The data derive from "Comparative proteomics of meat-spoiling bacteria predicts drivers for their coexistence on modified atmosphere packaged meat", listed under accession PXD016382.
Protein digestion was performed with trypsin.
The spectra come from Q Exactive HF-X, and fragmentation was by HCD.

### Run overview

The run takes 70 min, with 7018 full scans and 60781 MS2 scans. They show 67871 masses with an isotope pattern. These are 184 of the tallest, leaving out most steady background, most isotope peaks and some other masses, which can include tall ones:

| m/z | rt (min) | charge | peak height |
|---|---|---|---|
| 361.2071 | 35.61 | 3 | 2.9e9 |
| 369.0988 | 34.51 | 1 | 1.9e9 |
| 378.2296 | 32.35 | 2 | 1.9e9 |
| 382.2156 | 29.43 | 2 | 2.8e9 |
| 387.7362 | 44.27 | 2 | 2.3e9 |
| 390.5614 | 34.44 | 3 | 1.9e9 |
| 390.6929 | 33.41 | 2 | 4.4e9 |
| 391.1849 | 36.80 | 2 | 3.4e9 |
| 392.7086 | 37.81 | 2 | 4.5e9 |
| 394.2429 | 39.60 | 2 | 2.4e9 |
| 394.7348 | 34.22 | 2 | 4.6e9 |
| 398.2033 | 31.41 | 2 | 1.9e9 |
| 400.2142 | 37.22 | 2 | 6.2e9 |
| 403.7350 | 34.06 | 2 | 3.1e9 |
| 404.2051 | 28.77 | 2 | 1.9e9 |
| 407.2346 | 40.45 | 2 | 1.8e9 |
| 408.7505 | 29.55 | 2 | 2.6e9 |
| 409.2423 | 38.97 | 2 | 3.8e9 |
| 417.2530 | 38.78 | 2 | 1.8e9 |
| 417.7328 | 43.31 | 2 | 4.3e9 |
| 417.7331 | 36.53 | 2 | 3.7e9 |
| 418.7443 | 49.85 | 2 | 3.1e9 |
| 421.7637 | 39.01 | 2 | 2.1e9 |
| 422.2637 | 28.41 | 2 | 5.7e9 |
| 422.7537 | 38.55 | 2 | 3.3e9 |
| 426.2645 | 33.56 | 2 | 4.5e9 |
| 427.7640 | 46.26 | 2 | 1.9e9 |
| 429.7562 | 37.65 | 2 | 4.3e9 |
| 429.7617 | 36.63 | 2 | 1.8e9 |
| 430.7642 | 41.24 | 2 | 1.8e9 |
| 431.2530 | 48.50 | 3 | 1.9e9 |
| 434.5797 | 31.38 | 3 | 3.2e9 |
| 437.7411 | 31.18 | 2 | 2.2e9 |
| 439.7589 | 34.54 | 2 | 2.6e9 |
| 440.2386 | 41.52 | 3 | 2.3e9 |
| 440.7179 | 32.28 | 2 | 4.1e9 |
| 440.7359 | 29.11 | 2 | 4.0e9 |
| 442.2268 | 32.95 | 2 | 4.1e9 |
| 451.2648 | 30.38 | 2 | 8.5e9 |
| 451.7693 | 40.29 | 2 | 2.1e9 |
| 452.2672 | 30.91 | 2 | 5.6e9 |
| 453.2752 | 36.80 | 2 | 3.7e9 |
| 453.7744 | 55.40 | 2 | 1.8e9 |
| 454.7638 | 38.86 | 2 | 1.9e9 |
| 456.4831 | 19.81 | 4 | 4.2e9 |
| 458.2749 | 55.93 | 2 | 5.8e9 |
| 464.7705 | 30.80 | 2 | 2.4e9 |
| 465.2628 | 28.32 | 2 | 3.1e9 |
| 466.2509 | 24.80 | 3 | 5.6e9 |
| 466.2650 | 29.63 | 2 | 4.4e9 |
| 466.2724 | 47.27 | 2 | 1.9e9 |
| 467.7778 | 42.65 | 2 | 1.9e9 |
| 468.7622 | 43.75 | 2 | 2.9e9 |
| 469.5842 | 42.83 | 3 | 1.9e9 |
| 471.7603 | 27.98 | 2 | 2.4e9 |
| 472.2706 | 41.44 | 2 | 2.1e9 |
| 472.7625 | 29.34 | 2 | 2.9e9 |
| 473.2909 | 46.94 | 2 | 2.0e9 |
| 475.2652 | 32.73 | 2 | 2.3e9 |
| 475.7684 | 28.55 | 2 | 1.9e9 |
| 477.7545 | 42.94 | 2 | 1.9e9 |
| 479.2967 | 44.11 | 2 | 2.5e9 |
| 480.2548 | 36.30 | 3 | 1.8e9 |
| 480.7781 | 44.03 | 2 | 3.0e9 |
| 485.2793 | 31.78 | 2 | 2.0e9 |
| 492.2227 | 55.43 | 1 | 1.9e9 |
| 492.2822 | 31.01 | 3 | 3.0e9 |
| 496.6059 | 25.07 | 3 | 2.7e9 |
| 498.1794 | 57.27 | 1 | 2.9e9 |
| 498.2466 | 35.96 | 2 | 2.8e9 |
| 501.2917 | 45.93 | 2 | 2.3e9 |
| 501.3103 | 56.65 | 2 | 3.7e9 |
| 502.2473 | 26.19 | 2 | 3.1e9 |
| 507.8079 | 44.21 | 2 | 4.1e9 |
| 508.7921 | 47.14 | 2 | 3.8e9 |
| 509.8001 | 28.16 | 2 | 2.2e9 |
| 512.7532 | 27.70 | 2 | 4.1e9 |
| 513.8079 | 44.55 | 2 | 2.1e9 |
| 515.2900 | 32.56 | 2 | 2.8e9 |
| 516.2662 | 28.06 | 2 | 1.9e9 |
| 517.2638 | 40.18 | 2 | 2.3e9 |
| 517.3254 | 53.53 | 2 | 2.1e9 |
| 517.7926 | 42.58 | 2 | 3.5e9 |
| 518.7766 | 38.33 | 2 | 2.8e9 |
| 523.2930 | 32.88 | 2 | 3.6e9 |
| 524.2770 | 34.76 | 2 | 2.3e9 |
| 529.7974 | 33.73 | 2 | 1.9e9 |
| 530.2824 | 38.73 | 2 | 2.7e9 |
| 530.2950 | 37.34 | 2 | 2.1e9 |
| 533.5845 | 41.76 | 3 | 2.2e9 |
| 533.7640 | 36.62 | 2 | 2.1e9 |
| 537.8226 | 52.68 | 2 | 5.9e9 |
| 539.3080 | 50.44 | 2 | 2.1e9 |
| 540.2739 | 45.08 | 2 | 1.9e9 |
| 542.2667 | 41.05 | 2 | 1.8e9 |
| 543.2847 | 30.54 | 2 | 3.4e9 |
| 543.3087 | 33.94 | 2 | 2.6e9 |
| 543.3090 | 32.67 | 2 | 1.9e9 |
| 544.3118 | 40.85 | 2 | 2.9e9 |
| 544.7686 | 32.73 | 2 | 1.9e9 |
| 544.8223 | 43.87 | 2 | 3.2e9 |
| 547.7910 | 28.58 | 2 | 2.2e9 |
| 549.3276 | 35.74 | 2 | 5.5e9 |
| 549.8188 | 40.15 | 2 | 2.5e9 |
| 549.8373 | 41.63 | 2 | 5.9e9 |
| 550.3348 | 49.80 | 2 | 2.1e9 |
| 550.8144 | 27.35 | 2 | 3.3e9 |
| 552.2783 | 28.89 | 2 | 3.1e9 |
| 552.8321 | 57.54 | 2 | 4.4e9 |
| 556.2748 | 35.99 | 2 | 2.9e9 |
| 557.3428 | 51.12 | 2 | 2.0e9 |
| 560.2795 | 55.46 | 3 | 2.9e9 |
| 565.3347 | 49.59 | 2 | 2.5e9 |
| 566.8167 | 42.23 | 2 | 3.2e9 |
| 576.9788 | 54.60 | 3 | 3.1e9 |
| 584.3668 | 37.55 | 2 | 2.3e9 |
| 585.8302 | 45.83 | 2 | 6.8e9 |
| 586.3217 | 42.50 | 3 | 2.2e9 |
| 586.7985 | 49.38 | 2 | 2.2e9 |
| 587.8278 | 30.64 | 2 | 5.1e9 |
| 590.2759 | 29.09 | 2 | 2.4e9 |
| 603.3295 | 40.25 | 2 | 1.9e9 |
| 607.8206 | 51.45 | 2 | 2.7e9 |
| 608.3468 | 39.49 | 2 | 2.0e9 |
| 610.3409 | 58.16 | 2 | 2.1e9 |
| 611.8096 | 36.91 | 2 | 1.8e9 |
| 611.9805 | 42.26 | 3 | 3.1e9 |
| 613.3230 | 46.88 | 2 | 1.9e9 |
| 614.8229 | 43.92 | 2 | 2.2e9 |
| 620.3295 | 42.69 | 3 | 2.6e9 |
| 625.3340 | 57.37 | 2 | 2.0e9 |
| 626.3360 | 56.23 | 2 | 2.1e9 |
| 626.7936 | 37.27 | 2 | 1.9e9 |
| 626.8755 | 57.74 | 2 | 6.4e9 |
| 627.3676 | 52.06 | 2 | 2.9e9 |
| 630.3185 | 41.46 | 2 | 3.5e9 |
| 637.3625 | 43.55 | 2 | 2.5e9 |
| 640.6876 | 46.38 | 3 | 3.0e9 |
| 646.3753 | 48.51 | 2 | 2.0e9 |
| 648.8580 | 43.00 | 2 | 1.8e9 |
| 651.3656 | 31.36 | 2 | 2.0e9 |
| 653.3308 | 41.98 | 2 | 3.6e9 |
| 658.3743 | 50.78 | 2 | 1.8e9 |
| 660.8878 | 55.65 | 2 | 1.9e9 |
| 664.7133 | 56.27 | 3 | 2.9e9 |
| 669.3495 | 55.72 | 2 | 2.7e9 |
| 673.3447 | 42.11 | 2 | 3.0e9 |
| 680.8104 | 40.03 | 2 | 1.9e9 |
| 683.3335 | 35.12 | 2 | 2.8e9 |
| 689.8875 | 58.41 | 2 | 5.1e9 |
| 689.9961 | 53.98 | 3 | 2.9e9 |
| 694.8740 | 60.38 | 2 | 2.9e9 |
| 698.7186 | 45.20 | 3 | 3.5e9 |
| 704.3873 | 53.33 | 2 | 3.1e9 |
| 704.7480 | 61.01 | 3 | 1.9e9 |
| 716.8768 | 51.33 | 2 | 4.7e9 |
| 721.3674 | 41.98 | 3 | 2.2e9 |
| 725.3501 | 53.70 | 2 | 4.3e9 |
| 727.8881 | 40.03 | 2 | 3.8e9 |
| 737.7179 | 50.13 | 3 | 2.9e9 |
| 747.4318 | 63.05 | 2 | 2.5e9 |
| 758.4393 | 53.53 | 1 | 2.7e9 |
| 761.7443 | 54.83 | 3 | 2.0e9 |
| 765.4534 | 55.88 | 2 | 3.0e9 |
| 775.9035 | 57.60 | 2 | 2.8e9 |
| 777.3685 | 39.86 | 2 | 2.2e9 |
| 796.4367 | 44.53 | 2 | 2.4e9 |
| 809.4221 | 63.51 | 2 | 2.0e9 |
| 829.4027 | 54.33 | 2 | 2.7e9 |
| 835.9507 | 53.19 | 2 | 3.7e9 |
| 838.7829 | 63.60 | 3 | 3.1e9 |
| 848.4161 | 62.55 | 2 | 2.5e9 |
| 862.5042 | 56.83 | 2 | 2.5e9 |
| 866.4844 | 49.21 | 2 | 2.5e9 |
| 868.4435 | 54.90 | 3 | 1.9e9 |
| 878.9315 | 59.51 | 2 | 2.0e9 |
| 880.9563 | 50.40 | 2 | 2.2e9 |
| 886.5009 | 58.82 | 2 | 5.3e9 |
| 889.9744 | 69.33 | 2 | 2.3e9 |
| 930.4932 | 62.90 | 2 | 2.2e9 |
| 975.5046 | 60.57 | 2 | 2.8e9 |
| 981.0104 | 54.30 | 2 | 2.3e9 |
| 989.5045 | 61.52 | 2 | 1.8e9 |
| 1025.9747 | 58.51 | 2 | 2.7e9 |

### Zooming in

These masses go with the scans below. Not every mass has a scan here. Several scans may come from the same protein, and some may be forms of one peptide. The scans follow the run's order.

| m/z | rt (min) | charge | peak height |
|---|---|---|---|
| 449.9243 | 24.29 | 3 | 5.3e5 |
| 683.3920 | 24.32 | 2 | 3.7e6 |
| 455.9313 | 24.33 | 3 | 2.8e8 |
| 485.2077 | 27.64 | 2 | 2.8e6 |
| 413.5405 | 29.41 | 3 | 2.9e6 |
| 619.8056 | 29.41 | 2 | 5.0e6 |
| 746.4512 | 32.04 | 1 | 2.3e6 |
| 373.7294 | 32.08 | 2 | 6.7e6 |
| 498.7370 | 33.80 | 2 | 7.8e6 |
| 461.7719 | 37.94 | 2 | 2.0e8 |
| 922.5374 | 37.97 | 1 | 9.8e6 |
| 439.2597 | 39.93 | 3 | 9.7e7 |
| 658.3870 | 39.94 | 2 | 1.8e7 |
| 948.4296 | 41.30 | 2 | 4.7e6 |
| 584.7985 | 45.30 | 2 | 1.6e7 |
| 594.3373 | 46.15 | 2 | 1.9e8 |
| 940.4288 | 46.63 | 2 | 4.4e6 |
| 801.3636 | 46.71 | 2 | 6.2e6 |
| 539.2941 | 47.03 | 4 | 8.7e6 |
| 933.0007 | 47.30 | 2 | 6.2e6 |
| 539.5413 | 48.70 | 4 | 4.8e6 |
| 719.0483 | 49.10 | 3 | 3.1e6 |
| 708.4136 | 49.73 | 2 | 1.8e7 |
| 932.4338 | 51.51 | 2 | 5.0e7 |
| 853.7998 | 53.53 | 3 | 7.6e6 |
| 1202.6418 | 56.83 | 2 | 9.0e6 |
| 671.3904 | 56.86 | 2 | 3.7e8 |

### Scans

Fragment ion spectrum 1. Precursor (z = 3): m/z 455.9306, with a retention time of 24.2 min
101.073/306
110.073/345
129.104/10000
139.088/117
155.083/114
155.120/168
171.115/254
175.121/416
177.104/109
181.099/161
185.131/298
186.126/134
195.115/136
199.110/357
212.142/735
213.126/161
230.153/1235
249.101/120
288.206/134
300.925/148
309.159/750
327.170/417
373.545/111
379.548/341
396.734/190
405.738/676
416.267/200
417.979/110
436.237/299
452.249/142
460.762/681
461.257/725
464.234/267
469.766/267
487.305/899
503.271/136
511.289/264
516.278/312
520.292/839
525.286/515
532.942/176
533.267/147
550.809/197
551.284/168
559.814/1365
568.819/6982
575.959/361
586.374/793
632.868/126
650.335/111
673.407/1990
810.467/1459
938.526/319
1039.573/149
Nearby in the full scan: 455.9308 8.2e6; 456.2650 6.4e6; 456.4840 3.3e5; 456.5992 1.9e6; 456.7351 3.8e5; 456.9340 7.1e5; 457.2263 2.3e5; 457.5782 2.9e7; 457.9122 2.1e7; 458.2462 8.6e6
Assigned peaks: 175.121: y1 | 288.206: y2 | 416.267: y3 | 487.305: y4 | 586.374: y5 | 673.407: y6 | 810.467: y7 | 405.738: y7++ | 938.526: y8 | 469.766: y8++ | 1039.573: y9 | 520.292: y9++ | 568.819: y10++ | 379.548: y10+++ | 632.868: y11++ | 230.153: b2 | 396.734: y7-H2O++ | 460.762: y8-H2O++ | 461.257: y8-NH3++ | 511.289: y9-H2O++ | 559.814: y10-H2O++ | 212.142: b2-H2O | 213.126: b2-NH3 | 171.115: internal VA | 181.099: internal PT-H2O | 199.110: internal PT | 309.159: internal PTQ-H2O | 327.170: internal PTQ | 464.234: internal PTQH | 650.335: internal PTQHSV | 101.073: immonium Q | 110.073: immonium H
Peptide matches: {"TKPTQHSVAQLR": 0.99}

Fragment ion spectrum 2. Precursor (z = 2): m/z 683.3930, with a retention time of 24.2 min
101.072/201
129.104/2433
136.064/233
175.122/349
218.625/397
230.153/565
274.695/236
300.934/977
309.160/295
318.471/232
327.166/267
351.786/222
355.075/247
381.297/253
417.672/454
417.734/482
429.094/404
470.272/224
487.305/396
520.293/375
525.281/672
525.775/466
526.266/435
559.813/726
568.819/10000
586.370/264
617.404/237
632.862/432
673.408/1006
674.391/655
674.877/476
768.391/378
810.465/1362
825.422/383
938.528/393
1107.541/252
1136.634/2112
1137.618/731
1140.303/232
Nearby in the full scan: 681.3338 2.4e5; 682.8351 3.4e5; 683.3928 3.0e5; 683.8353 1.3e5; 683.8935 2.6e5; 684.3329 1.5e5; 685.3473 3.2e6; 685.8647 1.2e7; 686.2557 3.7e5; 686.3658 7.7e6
The same neutral mass as scan 1, at another charge and at about the same time. Recurring here: scan 1's y4, y5, y6, y7, y8, y9++, y10++ and y11++.
Assigned peaks: 175.122: y1 | 487.305: y4 | 586.370: y5 | 673.408: y6 | 810.465: y7 | 938.528: y8 | 520.293: y9++ | 1136.634: y10 | 568.819: y10++ | 632.862: y11++ | 230.153: b2 | 470.272: y4-NH3 | 559.813: y10-H2O++ | 674.391: parent-H2O++ | 674.877: parent-NH3++ | 101.072: immonium Q
Peptide matches: {"TKPTQHSVAQLR": 0.99}

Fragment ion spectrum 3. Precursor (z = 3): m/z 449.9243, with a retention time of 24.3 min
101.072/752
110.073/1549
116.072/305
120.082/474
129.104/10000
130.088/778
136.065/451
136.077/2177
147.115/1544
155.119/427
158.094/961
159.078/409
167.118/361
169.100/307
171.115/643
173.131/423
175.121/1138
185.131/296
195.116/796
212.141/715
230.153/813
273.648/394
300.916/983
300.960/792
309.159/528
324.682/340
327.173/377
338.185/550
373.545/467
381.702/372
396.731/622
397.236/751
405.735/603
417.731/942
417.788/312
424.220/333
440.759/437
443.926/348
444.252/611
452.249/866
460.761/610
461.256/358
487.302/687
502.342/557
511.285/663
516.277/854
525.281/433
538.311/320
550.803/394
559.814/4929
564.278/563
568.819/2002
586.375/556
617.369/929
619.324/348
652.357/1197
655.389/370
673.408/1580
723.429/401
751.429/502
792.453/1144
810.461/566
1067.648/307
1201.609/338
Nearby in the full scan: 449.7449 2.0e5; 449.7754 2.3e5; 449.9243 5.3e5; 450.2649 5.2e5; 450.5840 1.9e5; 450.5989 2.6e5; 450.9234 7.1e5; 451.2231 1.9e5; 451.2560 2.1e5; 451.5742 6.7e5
Assigned peaks: none made
Peptide matches: none found

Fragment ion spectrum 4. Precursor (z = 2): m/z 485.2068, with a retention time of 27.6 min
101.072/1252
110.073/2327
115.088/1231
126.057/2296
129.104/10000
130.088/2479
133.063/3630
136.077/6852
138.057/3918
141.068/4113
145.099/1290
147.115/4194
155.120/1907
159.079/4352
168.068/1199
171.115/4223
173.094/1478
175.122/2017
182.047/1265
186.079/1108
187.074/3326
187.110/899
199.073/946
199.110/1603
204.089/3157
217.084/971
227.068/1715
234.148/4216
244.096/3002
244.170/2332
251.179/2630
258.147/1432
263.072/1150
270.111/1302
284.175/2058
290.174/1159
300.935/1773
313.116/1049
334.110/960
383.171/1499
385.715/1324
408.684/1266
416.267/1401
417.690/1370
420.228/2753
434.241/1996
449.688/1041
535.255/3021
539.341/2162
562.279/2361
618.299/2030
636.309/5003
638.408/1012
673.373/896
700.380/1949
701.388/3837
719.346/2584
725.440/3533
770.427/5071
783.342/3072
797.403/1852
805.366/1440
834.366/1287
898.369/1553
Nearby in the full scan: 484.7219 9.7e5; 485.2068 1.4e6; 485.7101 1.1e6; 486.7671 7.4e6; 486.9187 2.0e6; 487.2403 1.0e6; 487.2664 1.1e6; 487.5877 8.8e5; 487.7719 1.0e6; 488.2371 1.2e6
Assigned peaks: 147.115: y1 | 234.148: y2 | 420.228: y3 | 535.255: y4 | 636.309: y5 | 783.342: y6 | 898.369: y7 | 449.688: y7++ | 187.074: b2 | 334.110: b3 | 129.104: y1-H2O | 130.088: y1-NH3 | 618.299: y5-H2O | 719.346: y6-CH4SO | 383.171: y6-H2O++ | 834.366: y7-CH4SO | 417.690: y7-CH4SO++ | 270.111: b3-CH4SO | 159.079: a2
Peptide matches: {"ADM[+15.9949]TDWSK": 0.90}

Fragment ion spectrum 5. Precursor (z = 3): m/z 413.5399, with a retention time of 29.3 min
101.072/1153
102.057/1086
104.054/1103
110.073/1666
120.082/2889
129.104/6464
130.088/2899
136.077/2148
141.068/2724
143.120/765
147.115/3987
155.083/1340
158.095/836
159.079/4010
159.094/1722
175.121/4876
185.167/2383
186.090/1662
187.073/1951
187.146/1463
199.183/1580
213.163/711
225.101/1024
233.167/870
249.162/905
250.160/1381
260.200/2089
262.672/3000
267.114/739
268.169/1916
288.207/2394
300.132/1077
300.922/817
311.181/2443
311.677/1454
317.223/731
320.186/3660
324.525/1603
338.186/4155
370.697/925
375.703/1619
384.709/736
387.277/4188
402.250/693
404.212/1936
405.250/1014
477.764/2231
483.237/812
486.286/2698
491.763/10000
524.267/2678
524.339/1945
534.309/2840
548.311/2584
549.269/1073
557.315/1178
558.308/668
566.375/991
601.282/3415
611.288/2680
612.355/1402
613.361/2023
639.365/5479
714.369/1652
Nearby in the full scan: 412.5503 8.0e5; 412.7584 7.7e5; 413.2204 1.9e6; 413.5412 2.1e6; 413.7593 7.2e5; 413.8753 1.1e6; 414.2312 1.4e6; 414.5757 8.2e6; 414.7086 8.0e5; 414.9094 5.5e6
Assigned peaks: 175.121: y1 | 338.186: y2 | 524.267: y3 | 611.288: y4 | 158.095: y1-NH3 | 101.072: immonium Q | 102.057: immonium E | 136.077: immonium Y | 159.094: immonium W
Peptide matches: {"NKEQQSWYR": 0.90}

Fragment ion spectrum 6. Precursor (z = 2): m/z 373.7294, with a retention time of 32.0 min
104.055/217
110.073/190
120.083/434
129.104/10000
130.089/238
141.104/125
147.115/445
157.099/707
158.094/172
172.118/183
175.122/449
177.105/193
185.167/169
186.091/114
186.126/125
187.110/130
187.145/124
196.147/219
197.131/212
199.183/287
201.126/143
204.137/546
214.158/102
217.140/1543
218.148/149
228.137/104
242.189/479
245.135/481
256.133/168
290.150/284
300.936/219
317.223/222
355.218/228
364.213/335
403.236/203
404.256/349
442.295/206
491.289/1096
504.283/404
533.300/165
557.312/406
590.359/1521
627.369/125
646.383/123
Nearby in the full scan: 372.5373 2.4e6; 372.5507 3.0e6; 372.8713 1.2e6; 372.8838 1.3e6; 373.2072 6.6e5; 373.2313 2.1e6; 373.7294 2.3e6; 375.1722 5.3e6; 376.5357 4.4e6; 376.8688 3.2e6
Assigned peaks: 147.115: y1 | 204.137: y2 | 317.223: y3 | 404.256: y4 | 491.289: y5 | 590.359: y6 | 157.099: b2 | 130.089: y1-NH3 | 186.126: y2-H2O | 187.110: y2-NH3 | 129.104: a2 | 201.126: internal SL
Peptide matches: {"GVVSSLGK": 0.90, "GVVSSIGK": 0.05}

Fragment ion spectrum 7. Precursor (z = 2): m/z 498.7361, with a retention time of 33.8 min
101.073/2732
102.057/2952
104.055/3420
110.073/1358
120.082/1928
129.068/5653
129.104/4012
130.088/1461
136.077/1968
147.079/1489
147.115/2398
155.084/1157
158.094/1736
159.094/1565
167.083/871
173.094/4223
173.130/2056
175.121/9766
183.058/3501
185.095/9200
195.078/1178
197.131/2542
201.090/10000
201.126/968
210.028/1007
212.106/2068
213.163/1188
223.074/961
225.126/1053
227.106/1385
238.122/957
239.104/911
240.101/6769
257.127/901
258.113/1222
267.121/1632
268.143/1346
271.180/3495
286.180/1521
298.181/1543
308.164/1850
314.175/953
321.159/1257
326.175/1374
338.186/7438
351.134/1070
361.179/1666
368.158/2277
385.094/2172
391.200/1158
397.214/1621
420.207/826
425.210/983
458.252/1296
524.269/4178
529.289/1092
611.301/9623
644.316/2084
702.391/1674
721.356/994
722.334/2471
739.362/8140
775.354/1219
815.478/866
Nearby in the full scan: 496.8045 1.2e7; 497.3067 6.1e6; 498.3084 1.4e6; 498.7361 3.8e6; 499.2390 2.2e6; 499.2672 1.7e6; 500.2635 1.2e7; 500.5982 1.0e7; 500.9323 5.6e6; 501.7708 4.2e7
Compared with scan 5, this peptide measures about 242.14 Da lighter. The peaks in common include that scan's y1, y2, y3 and y4.
Assigned peaks: 175.121: y1 | 338.186: y2 | 524.269: y3 | 611.301: y4 | 739.362: y5 | 258.113: b2 | 158.094: y1-NH3 | 321.159: y2-NH3 | 721.356: y5-H2O | 722.334: y5-NH3 | 361.179: y5-H2O++ | 425.210: y6-H2O++ | 240.101: b2-H2O | 368.158: b3-H2O | 102.057: a1 | 101.073: immonium Q | 136.077: immonium Y | 159.094: immonium W
Peptide matches: {"EQQSWYR": 0.95}

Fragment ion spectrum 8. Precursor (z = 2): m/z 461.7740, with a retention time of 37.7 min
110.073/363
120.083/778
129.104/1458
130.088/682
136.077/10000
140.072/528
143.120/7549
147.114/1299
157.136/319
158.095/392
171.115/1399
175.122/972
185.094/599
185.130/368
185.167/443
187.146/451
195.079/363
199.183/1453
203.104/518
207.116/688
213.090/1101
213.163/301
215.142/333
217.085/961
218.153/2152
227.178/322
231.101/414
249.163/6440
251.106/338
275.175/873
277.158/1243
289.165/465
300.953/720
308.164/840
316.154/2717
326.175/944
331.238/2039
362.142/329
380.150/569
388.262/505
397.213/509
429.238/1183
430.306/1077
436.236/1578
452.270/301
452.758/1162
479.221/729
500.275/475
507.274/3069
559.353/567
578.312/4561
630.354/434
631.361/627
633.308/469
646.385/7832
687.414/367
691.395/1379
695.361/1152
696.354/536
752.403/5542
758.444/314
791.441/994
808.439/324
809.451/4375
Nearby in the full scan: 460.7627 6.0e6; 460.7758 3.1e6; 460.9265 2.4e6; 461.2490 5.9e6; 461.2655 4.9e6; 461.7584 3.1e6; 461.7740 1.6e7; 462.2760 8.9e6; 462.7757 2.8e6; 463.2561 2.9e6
Assigned peaks: 147.114: y1 | 218.153: y2 | 331.238: y3 | 430.306: y4 | 559.353: y5 | 646.385: y6 | 809.451: y7 | 277.158: b2 | 129.104: y1-H2O | 130.088: y1-NH3 | 791.441: y7-H2O | 249.163: a2 | 157.136: internal LA-CO | 185.130: internal LA | 185.167: internal VL-CO | 213.163: internal VL | 217.085: internal SE | 251.106: internal YS | 316.154: internal SEV | 362.142: internal YSE-H2O | 380.150: internal YSE | 429.238: internal SEVL | 479.221: internal YSEV | 136.077: immonium Y
Peptide matches: {"IYSEVLAK": 0.99}
Likely also present: ETIAAFNR [z=2] - 175.122: y1 | 231.101: b2 | 289.165: y2 | 436.236: y3 | 507.274: y4 | 578.312: y5 | 691.395: y6

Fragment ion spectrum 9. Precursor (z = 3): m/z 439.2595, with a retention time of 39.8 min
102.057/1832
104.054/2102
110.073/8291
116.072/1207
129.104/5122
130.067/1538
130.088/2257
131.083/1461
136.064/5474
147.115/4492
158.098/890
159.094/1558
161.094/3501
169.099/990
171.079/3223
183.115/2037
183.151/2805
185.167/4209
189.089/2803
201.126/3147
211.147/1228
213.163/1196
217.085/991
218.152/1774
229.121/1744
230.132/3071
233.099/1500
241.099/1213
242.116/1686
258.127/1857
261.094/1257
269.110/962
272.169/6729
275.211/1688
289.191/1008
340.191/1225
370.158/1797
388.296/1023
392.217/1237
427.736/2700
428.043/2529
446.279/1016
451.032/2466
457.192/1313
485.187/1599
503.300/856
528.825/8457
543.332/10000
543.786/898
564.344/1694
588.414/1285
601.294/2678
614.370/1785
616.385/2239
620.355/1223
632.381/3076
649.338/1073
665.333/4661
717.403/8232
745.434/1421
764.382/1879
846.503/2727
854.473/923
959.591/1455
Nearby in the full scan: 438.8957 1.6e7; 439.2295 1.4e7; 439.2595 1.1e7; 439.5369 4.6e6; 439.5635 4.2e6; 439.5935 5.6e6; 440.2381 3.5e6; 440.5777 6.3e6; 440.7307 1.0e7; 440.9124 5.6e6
Assigned peaks: 147.115: y1 | 275.211: y2 | 388.296: y3 | 588.414: y5 | 846.503: y7 | 959.591: y8 | 528.825: y9++ | 564.344: y10++ | 189.089: b2 | 129.104: y1-H2O | 130.088: y1-NH3 | 171.079: b2-H2O | 242.116: b3-H2O | 161.094: a2 | 340.191: internal PLE | 102.057: immonium E
Peptide matches: {"TSAPLEESLIKK": 0.99}

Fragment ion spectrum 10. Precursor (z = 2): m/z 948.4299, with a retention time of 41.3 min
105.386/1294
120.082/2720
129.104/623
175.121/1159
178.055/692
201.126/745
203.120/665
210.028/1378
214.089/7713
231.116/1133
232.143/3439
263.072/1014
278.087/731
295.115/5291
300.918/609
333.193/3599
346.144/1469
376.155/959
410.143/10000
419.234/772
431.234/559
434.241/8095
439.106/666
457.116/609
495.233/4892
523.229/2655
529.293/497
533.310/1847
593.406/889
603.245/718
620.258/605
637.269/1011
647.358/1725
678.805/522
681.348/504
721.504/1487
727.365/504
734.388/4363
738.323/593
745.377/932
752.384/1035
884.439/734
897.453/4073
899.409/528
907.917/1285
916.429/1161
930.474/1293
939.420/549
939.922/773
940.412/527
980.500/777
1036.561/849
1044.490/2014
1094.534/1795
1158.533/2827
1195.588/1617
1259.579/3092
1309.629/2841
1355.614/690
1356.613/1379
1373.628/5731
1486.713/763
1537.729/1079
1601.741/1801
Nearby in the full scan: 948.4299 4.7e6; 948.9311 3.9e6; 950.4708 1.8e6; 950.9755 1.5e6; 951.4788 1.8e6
Assigned peaks: 175.121: y1 | 232.143: y2 | 333.193: y3 | 434.241: y4 | 533.310: y5 | 647.358: y6 | 734.388: y7 | 897.453: y8 | 1044.490: y9 | 1158.533: y10 | 1259.579: y11 | 1373.628: y12 | 1486.713: y13 | 1601.741: y14 | 295.115: b2 | 410.143: b3 | 523.229: b4 | 637.269: b5 | 738.323: b6 | 1094.534: y10-CH4SO | 1195.588: y11-CH4SO | 1309.629: y12-CH4SO | 1355.614: y12-H2O | 1356.613: y12-NH3 | 678.805: y12-NH3++ | 231.116: b2-CH4SO | 346.144: b3-CH4SO | 495.233: a4 | 916.429: parent-CH4SO++ | 939.420: parent-H2O++ | 939.922: parent-NH3++ | 201.126: internal VT | 263.072: internal M[+15.9949]D | 376.155: internal M[+15.9949]DI | 120.082: immonium F
Peptide matches: {"FM[+15.9949]DINTNM[+15.9949]YSNVTTGR": 0.99}

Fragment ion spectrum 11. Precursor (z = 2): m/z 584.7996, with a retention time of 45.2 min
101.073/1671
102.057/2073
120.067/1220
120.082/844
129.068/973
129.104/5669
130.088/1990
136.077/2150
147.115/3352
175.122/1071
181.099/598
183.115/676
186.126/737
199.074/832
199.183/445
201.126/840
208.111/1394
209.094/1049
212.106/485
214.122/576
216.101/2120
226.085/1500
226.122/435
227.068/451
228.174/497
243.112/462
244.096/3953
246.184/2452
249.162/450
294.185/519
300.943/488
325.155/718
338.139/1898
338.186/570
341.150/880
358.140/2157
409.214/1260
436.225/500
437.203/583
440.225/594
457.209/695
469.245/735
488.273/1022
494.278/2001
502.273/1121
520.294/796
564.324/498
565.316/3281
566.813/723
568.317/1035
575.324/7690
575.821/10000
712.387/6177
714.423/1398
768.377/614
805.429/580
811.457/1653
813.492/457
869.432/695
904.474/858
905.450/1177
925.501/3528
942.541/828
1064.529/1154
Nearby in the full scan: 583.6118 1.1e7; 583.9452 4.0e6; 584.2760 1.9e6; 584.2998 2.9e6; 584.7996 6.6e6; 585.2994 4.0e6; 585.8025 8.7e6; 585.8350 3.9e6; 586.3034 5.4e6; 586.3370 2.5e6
Assigned peaks: 175.122: y1 | 338.186: y2 | 494.278: y4 | 565.316: y5 | 712.387: y6 | 811.457: y7 | 925.501: y8 | 244.096: b2 | 358.140: b3 | 457.209: b4 | 226.085: b2-H2O | 227.068: b2-NH3 | 216.101: a2 | 102.057: immonium E | 120.082: immonium F | 136.077: immonium Y
Peptide matches: {"NENVFAGVYR": 0.99}

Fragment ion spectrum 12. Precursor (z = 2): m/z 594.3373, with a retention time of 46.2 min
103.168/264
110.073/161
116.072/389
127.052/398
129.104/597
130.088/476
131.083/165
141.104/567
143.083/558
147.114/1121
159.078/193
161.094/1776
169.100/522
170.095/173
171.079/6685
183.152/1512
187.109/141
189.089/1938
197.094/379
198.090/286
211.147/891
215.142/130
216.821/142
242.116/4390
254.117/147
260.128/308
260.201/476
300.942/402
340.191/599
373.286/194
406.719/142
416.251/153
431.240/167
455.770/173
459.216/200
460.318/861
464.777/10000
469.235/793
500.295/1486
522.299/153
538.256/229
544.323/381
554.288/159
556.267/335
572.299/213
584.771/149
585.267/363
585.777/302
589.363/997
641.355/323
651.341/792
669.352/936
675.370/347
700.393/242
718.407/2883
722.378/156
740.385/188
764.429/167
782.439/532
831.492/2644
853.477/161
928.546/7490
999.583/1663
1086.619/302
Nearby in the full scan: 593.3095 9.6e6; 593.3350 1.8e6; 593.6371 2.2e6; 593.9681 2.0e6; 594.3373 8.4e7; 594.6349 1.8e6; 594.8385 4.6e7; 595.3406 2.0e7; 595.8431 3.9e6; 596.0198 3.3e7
Relative to scan 9, this peptide measures about 128.10 Da lighter. Recurring here: scan 9's b2 and y1. Moved by the same mass, divided by the ion's charge: that scan's y3 to 260.201 (y2 here), y5 to 460.318 (y4 here), y7 to 718.407 (y6 here), y8 to 831.492 (y7 here), y9++ to 464.777 (y8++ here).
Assigned peaks: 147.114: y1 | 260.201: y2 | 373.286: y3 | 460.318: y4 | 589.363: y5 | 718.407: y6 | 831.492: y7 | 416.251: y7++ | 928.546: y8 | 464.777: y8++ | 999.583: y9 | 500.295: y9++ | 1086.619: y10 | 189.089: b2 | 260.128: b3 | 129.104: y1-H2O | 130.088: y1-NH3 | 700.393: y6-H2O | 455.770: y8-H2O++ | 171.079: b2-H2O | 242.116: b3-H2O | 161.094: a2 | 131.083: internal SA-CO | 141.104: internal AP-CO | 159.078: internal SA | 169.100: internal AP | 183.152: internal PL-CO | 211.147: internal PL | 340.191: internal PLE | 459.216: internal LEES | 469.235: internal PLEE | 556.267: internal PLEES | 669.352: internal PLEESL
Peptide matches: {"TSAPLEESLIK": 0.99}

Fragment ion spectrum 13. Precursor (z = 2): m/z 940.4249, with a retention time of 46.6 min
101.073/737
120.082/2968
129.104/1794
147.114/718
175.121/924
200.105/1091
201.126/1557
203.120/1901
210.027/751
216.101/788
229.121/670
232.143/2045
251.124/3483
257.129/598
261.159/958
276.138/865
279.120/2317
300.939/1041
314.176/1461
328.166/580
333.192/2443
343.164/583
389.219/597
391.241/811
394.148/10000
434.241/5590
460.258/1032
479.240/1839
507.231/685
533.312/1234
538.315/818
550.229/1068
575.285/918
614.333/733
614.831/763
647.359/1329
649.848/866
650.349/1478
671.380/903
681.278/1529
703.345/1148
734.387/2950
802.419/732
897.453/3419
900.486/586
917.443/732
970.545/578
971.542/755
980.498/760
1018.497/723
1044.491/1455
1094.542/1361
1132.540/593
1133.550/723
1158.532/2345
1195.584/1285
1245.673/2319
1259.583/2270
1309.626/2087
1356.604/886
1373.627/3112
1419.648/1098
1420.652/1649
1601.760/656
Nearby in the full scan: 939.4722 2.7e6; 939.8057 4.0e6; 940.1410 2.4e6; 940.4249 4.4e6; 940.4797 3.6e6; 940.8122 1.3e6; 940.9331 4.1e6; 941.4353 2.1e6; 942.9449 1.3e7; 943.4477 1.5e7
Relative to scan 10, the neutral mass is about 16.01 Da lighter. Shared peaks include scan 10's y5, y6, y7, y8, y9, y10, y11 and y12. Moved by the same mass: that scan's b4 to 507.231.
Assigned peaks: 175.121: y1 | 232.143: y2 | 333.192: y3 | 434.241: y4 | 533.312: y5 | 647.359: y6 | 734.387: y7 | 897.453: y8 | 1044.491: y9 | 1158.532: y10 | 1259.583: y11 | 1373.627: y12 | 279.120: b2 | 394.148: b3 | 507.231: b4 | 1094.542: y10-CH4SO | 1195.584: y11-CH4SO | 1309.626: y12-CH4SO | 1356.604: y12-NH3 | 251.124: a2 | 479.240: a4 | 201.126: internal VT | 216.101: internal NT | 229.121: internal DI | 343.164: internal DIN | 120.082: immonium F
Peptide matches: {"FMDINTNM[+15.9949]YSNVTTGR": 0.90}

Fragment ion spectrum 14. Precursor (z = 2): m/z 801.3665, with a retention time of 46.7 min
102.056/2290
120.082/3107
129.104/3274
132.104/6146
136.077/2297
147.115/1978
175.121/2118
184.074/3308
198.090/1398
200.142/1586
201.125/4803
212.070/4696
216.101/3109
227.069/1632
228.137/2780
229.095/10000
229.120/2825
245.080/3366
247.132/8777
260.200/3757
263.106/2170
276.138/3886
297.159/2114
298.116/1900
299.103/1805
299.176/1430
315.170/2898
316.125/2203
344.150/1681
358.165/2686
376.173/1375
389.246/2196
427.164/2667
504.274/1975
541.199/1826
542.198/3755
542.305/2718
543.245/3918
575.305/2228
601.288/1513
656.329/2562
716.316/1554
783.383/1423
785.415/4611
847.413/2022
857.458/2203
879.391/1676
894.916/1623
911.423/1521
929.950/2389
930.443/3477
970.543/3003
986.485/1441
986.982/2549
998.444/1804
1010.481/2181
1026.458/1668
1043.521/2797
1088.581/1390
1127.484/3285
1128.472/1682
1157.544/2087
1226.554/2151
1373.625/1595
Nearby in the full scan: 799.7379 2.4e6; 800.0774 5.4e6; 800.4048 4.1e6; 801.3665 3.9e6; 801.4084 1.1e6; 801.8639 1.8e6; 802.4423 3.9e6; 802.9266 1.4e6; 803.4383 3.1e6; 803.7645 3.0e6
Assigned peaks: 132.104: y1 | 247.132: y2 | 376.173: y3 | 847.413: y7 | 1010.481: y8 | 1157.544: y9 | 1373.625: y11 | 229.095: b2 | 316.125: b3 | 998.444: b8 | 1127.484: b9 | 1226.554: b10 | 229.120: y2-H2O | 358.165: y3-H2O | 212.070: b2-NH3 | 298.116: b3-H2O | 299.103: b3-NH3 | 427.164: b4-H2O | 344.150: internal DEV | 102.056: immonium E | 120.082: immonium F | 136.077: immonium Y
Peptide matches: {"NNSEFYKDEVEDI": 0.99}

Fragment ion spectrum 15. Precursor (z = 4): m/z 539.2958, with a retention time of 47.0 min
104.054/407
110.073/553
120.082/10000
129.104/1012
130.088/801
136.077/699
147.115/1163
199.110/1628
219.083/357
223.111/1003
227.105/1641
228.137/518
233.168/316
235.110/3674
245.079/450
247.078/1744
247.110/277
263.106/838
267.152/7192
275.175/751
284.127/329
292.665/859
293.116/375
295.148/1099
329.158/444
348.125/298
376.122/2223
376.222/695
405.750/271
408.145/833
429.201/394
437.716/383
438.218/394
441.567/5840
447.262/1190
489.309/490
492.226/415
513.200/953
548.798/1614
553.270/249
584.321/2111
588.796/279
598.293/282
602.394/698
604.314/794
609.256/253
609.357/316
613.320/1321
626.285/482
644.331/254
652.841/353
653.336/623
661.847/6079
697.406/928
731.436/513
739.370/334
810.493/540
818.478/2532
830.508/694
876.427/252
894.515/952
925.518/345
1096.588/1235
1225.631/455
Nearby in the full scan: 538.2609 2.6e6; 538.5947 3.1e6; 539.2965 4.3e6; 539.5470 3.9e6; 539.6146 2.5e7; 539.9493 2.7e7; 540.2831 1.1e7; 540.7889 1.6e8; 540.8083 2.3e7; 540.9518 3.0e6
Assigned peaks: 147.115: y1 | 894.515: y8 | 329.158: b3 | 492.226: b4 | 130.088: y1-NH3 | 609.357: y11-NH3++ | 739.370: b14-NH3++ | 110.073: immonium H | 136.077: immonium Y
Peptide matches: {"RGDYNGGTVQVIPHITDAIK": 0.60}

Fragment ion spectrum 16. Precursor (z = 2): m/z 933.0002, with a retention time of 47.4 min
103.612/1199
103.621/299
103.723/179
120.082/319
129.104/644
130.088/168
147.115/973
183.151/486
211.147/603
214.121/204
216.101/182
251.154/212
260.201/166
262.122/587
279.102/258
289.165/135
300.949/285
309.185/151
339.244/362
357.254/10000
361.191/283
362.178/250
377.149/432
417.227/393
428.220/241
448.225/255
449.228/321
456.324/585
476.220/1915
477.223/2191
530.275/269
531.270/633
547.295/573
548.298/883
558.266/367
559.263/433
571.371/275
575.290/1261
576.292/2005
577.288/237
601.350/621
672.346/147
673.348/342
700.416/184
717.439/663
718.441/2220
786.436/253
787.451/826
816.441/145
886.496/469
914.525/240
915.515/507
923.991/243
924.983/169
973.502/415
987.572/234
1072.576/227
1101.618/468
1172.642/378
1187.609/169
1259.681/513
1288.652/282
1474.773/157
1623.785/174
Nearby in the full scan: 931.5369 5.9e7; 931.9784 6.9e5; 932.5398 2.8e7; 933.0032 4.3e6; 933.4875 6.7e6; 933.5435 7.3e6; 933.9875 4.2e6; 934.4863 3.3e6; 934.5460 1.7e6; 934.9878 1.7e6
Assigned peaks: 973.502: y9 | 1072.576: y10 | 1187.609: y11 | 1288.652: y12 | 1623.785: y15 | 1474.773: b14 | 530.275: b10-NH3++ | 923.991: parent-H2O++ | 120.082: immonium F
Peptide matches: {"KISTFTDVSPEAVVESR": 0.90}

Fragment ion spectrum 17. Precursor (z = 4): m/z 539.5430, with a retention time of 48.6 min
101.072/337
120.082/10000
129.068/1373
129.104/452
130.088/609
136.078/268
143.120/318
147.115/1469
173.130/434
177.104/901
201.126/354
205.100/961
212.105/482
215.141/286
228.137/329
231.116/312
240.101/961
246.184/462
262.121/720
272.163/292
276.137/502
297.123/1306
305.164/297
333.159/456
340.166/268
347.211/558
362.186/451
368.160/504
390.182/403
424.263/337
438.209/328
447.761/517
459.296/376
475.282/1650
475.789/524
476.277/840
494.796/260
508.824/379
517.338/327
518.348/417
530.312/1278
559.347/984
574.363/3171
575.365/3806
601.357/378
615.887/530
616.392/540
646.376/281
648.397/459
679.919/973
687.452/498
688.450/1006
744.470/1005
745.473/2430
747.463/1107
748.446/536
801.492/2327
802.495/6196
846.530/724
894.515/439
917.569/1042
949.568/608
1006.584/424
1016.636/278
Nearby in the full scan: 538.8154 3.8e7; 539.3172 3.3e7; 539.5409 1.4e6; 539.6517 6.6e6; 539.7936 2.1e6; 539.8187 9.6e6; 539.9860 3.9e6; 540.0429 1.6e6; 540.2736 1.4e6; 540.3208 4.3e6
Assigned peaks: none made
Peptide matches: none found

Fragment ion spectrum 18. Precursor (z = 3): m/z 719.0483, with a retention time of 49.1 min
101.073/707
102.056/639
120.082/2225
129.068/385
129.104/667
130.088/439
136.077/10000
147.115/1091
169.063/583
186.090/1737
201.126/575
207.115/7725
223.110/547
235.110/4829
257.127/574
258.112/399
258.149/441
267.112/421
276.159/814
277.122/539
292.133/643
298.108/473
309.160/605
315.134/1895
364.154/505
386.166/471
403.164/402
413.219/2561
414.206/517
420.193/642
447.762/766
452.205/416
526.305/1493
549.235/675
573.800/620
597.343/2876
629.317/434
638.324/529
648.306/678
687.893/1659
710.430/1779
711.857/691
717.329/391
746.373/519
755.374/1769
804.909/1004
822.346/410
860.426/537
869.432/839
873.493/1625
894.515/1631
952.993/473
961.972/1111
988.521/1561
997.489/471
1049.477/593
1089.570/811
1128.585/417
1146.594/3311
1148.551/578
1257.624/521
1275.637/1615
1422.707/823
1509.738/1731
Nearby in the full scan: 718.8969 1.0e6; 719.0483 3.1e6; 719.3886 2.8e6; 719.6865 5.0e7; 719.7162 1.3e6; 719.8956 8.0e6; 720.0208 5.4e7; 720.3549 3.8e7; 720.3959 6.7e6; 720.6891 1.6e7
Assigned peaks: 147.115: y1 | 894.515: y8 | 447.762: y8++ | 822.346: b8 | 1049.477: b10 | 1148.551: b11 | 129.104: y1-H2O | 130.088: y1-NH3 | 403.164: b8-NH3++ | 452.205: b9-H2O++ | 258.149: internal GTV | 101.073: immonium Q | 136.077: immonium Y
Peptide matches: {"RGDYN[+0.9840]GGTVQVIPHITDAIK": 0.65}

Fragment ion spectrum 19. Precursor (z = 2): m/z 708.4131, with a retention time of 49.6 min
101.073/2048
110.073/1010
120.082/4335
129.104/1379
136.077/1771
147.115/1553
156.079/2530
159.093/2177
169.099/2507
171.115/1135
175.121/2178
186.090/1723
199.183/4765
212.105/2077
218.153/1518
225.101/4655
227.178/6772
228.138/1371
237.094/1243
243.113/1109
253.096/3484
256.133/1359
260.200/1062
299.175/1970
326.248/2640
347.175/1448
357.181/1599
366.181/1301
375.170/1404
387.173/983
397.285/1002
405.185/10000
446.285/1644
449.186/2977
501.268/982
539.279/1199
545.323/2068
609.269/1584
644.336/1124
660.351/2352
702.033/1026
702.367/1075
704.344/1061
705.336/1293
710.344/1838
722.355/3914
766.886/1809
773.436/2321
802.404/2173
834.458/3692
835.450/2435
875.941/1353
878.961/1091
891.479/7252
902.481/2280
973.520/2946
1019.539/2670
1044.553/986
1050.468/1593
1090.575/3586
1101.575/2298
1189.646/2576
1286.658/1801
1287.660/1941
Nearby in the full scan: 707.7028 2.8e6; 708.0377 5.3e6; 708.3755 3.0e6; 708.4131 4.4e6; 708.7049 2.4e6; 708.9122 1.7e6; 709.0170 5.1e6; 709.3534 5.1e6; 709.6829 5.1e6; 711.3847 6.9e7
Assigned peaks: 175.121: y1 | 834.458: y8 | 891.479: y9 | 1019.539: y10 | 1090.575: y11 | 1189.646: y12 | 227.178: b2 | 326.248: b3 | 397.285: b4 | 501.268: y10-H2O++ | 199.183: a2 | 212.105: internal GPG | 299.175: internal VAQ | 101.073: immonium Q | 120.082: immonium F
Peptide matches: {"IIVAQGPGSFTGLR": 0.90}

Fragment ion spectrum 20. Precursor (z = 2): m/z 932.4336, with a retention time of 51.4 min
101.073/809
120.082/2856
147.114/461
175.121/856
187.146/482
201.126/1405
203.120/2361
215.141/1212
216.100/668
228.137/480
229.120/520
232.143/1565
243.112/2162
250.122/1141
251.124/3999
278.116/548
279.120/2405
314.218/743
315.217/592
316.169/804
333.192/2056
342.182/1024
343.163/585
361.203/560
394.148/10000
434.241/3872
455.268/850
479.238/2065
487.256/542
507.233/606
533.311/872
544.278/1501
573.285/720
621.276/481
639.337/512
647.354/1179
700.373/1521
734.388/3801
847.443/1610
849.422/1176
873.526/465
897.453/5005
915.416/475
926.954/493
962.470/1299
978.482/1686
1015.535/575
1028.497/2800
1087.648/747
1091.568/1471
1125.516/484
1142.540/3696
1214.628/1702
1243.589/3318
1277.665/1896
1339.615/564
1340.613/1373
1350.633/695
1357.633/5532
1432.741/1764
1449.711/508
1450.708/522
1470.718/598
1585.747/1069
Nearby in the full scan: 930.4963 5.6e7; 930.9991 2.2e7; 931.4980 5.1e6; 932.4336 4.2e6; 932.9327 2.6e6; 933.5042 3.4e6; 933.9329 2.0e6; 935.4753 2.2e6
Relative to scan 13, this peptide measures about 15.98 Da lighter. The peaks in common include that scan's y1, y2, y3, y4, y5, y6, y7 and y8. Moved by the same mass: that scan's y9 to 1028.497, y10 to 1142.540, y11 to 1243.589, y12 to 1357.633.
Assigned peaks: 175.121: y1 | 232.143: y2 | 333.192: y3 | 434.241: y4 | 533.311: y5 | 647.354: y6 | 734.388: y7 | 897.453: y8 | 1028.497: y9 | 1142.540: y10 | 1243.589: y11 | 1357.633: y12 | 1470.718: y13 | 1585.747: y14 | 279.120: b2 | 394.148: b3 | 507.233: b4 | 621.276: b5 | 316.169: y3-NH3 | 1125.516: y10-NH3 | 1339.615: y12-H2O | 1340.613: y12-NH3 | 251.124: a2 | 479.238: a4 | 201.126: internal VT | 216.100: internal NT | 228.137: internal IN | 229.120: internal DI | 343.163: internal DIN | 120.082: immonium F
Peptide matches: {"FMDINTNMYSNVTTGR": 0.99}

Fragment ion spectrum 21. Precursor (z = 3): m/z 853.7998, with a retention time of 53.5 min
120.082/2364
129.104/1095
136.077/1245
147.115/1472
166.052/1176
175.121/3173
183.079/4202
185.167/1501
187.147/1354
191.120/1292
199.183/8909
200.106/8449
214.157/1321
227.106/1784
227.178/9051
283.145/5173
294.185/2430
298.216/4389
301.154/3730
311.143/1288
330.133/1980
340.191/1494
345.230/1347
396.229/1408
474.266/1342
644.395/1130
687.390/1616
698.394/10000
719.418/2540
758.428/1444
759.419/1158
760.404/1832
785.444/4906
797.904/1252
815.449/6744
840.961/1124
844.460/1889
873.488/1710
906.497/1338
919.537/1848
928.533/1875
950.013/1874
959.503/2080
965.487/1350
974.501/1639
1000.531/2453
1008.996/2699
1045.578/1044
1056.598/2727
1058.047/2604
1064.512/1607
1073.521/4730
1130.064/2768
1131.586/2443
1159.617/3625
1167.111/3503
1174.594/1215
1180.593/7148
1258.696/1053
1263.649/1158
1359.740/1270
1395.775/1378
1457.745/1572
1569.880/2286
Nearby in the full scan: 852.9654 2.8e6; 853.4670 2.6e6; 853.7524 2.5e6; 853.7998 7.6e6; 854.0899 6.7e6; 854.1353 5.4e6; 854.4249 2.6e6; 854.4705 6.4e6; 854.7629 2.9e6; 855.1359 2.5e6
Assigned peaks: 175.121: y1 | 644.395: y5 | 759.419: y6 | 959.503: y8 | 1159.617: y10 | 1258.696: y11 | 1359.740: y12 | 1569.880: y14 | 785.444: y14++ | 906.497: y16++ | 950.013: y17++ | 1000.531: y18++ | 1058.047: y19++ | 1131.586: y20++ | 1167.111: y21++ | 227.178: b2 | 298.216: b3 | 840.961: y15-NH3++ | 199.183: a2 | 120.082: immonium F
Peptide matches: {"ILAFDTSNQPLTVSLAEDNQVKR": 0.99}
Likely also present: DVDIAM[+15.9949]TALSEAGIQR [z=2] - 330.133: b3 | 760.404: y7 | 873.488: y8 | 1045.578: y10 | 1263.649: y12

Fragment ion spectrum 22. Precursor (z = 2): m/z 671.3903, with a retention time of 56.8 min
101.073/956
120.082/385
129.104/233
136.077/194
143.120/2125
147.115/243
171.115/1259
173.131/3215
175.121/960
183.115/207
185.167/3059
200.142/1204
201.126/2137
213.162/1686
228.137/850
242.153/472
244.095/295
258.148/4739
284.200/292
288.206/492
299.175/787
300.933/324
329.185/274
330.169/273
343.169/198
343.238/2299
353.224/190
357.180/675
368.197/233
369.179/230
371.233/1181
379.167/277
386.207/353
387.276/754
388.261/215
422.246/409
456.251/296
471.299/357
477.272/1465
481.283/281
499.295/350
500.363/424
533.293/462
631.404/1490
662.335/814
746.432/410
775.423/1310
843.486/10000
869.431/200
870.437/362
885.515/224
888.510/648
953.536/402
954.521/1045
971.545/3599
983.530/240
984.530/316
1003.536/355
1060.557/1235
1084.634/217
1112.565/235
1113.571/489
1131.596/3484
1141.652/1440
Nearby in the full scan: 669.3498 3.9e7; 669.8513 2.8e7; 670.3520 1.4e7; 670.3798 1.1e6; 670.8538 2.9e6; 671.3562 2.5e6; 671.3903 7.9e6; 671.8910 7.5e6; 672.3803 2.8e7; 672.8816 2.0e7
Assigned peaks: 175.121: y1 | 288.206: y2 | 387.276: y3 | 500.363: y4 | 631.404: y5 | 746.432: y6 | 843.486: y7 | 422.246: y7++ | 971.545: y8 | 1084.634: y9 | 1141.652: y10 | 201.126: b2 | 258.148: b3 | 371.233: b4 | 499.295: b5 | 953.536: y8-H2O | 954.521: y8-NH3 | 477.272: y8-H2O++ | 183.115: b2-H2O | 353.224: b4-H2O | 481.283: b5-H2O | 173.131: a2 | 343.238: a4 | 471.299: a5 | 143.120: internal LG-CO | 171.115: internal LG | 242.153: internal IQ | 299.175: internal GIQ | 101.073: immonium Q
Peptide matches: {"SLGIQPDMIVLR": 0.99}
Likely also present: VIAGDILEMNLR [z=2] - 213.162: b2 | 284.200: b3 | 456.251: b5 | 533.293: y4 | 662.335: y5 | 775.423: y6 | 888.510: y7 | 1003.536: y8 | 1060.557: y9 | 1131.596: y10

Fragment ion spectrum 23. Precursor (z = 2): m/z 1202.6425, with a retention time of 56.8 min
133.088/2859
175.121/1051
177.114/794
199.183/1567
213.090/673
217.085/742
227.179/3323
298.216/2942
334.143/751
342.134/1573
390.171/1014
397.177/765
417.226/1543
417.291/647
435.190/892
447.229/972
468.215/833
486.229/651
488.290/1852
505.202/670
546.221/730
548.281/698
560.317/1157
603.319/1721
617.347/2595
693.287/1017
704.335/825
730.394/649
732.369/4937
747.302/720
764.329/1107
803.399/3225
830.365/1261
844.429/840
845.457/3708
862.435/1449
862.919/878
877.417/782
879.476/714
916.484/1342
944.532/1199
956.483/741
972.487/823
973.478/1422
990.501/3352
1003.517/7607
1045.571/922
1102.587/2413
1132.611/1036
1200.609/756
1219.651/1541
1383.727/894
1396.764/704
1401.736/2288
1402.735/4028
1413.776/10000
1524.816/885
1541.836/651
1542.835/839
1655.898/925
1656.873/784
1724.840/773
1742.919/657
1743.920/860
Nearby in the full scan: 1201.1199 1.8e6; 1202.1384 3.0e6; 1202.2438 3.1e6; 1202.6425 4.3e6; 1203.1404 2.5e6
Assigned peaks: 488.290: y4 | 603.319: y5 | 732.369: y6 | 803.399: y7 | 916.484: y8 | 1003.517: y9 | 1102.587: y10 | 1413.776: y13 | 1541.836: y14 | 1742.919: y16 | 227.179: b2 | 298.216: b3 | 560.317: b5 | 862.435: b8 | 990.501: b9 | 1524.816: y14-NH3 | 844.429: b8-H2O | 972.487: b9-H2O | 973.478: b9-NH3 | 1383.727: b13-NH3 | 199.183: a2 | 217.085: internal DT | 334.143: internal AFD | 435.190: internal AFDT | 447.229: internal LAFD | 1542.835: y14 M+1 | 1743.920: y16 M+1
Peptide matches: {"ILAFDTSNQPLTVSLAEDNQVK via the M+1 peak": 0.99}

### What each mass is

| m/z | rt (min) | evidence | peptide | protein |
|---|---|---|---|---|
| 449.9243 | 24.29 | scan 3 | unassigned | - |
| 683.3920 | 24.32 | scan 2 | TKPTQHSVAQLR | pyrG |
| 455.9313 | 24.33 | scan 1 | TKPTQHSVAQLR | pyrG |
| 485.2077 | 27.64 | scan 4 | ADM[+15.9949]TDWSK | pyrG |
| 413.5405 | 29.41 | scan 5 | NKEQQSWYR | AI-2E family transporter (A0AB35FZD0) |
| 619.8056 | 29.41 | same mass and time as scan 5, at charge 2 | NKEQQSWYR | AI-2E family transporter (A0AB35FZD0) |
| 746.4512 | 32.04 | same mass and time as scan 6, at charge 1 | GVVSSLGK | pyrG |
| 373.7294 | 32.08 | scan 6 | GVVSSLGK | pyrG |
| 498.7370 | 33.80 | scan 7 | EQQSWYR | AI-2E family transporter (A0AB35FZD0) |
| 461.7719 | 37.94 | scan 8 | IYSEVLAK | pyrG |
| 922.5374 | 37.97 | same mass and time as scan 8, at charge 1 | IYSEVLAK | pyrG |
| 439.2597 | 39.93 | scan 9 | TSAPLEESLIKK | pyrG |
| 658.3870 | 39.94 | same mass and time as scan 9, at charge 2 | TSAPLEESLIKK | pyrG |
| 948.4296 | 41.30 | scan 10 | FM[+15.9949]DINTNM[+15.9949]YSNVTTGR | pyrG |
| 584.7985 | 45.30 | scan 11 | NENVFAGVYR | tsaB |
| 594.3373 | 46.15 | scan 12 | TSAPLEESLIK | pyrG |
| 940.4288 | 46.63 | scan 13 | FMDINTNM[+15.9949]YSNVTTGR | pyrG |
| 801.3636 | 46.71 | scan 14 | NNSEFYKDEVEDI | AI-2E family transporter (A0AB35FZD0) |
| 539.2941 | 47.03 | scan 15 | RGDYNGGTVQVIPHITDAIK (uncertain) | pyrG, if the peptide is right |
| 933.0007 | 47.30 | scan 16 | KISTFTDVSPEAVVESR | pyrG |
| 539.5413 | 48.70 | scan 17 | unassigned | - |
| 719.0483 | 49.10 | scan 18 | RGDYN[+0.9840]GGTVQVIPHITDAIK (uncertain) | pyrG, if the peptide is right |
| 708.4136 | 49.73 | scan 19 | IIVAQGPGSFTGLR | tsaB |
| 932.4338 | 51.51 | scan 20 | FMDINTNMYSNVTTGR | pyrG |
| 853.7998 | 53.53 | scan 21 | ILAFDTSNQPLTVSLAEDNQVKR | tsaB |
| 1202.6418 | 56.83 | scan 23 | ILAFDTSNQPLTVSLAEDNQVK via the M+1 peak | tsaB |
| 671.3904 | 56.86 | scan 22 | SLGIQPDMIVLR | pyrG |

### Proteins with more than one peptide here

- Scans 1, 2, 4, 6, 8, 9, 10, 12, 13, 16, 20 and 22: 9 peptides of CTP synthase (pyrG, A0AB35G1U6). These scans cover residues 14-21, 82-105, 193-244 and 276-283 of its 538 residues. Scans 15 and 18 may belong here too.
- Scans 5, 7 and 14: 3 peptides of AI-2E family transporter (KII88_04315, A0AB35FZD0). These scans cover residues 4-12 and 372-384 of its 384 residues.
- Scans 11, 19, 21 and 23: 4 peptides of tRNA (Adenosine(37)-N6)-threonylcarbamoyltransferase complex dimerization subunit type 1 TsaB (tsaB, A0AB35G1K6). These scans cover residues 3-25, 60-73 and 117-126 of its 236 residues.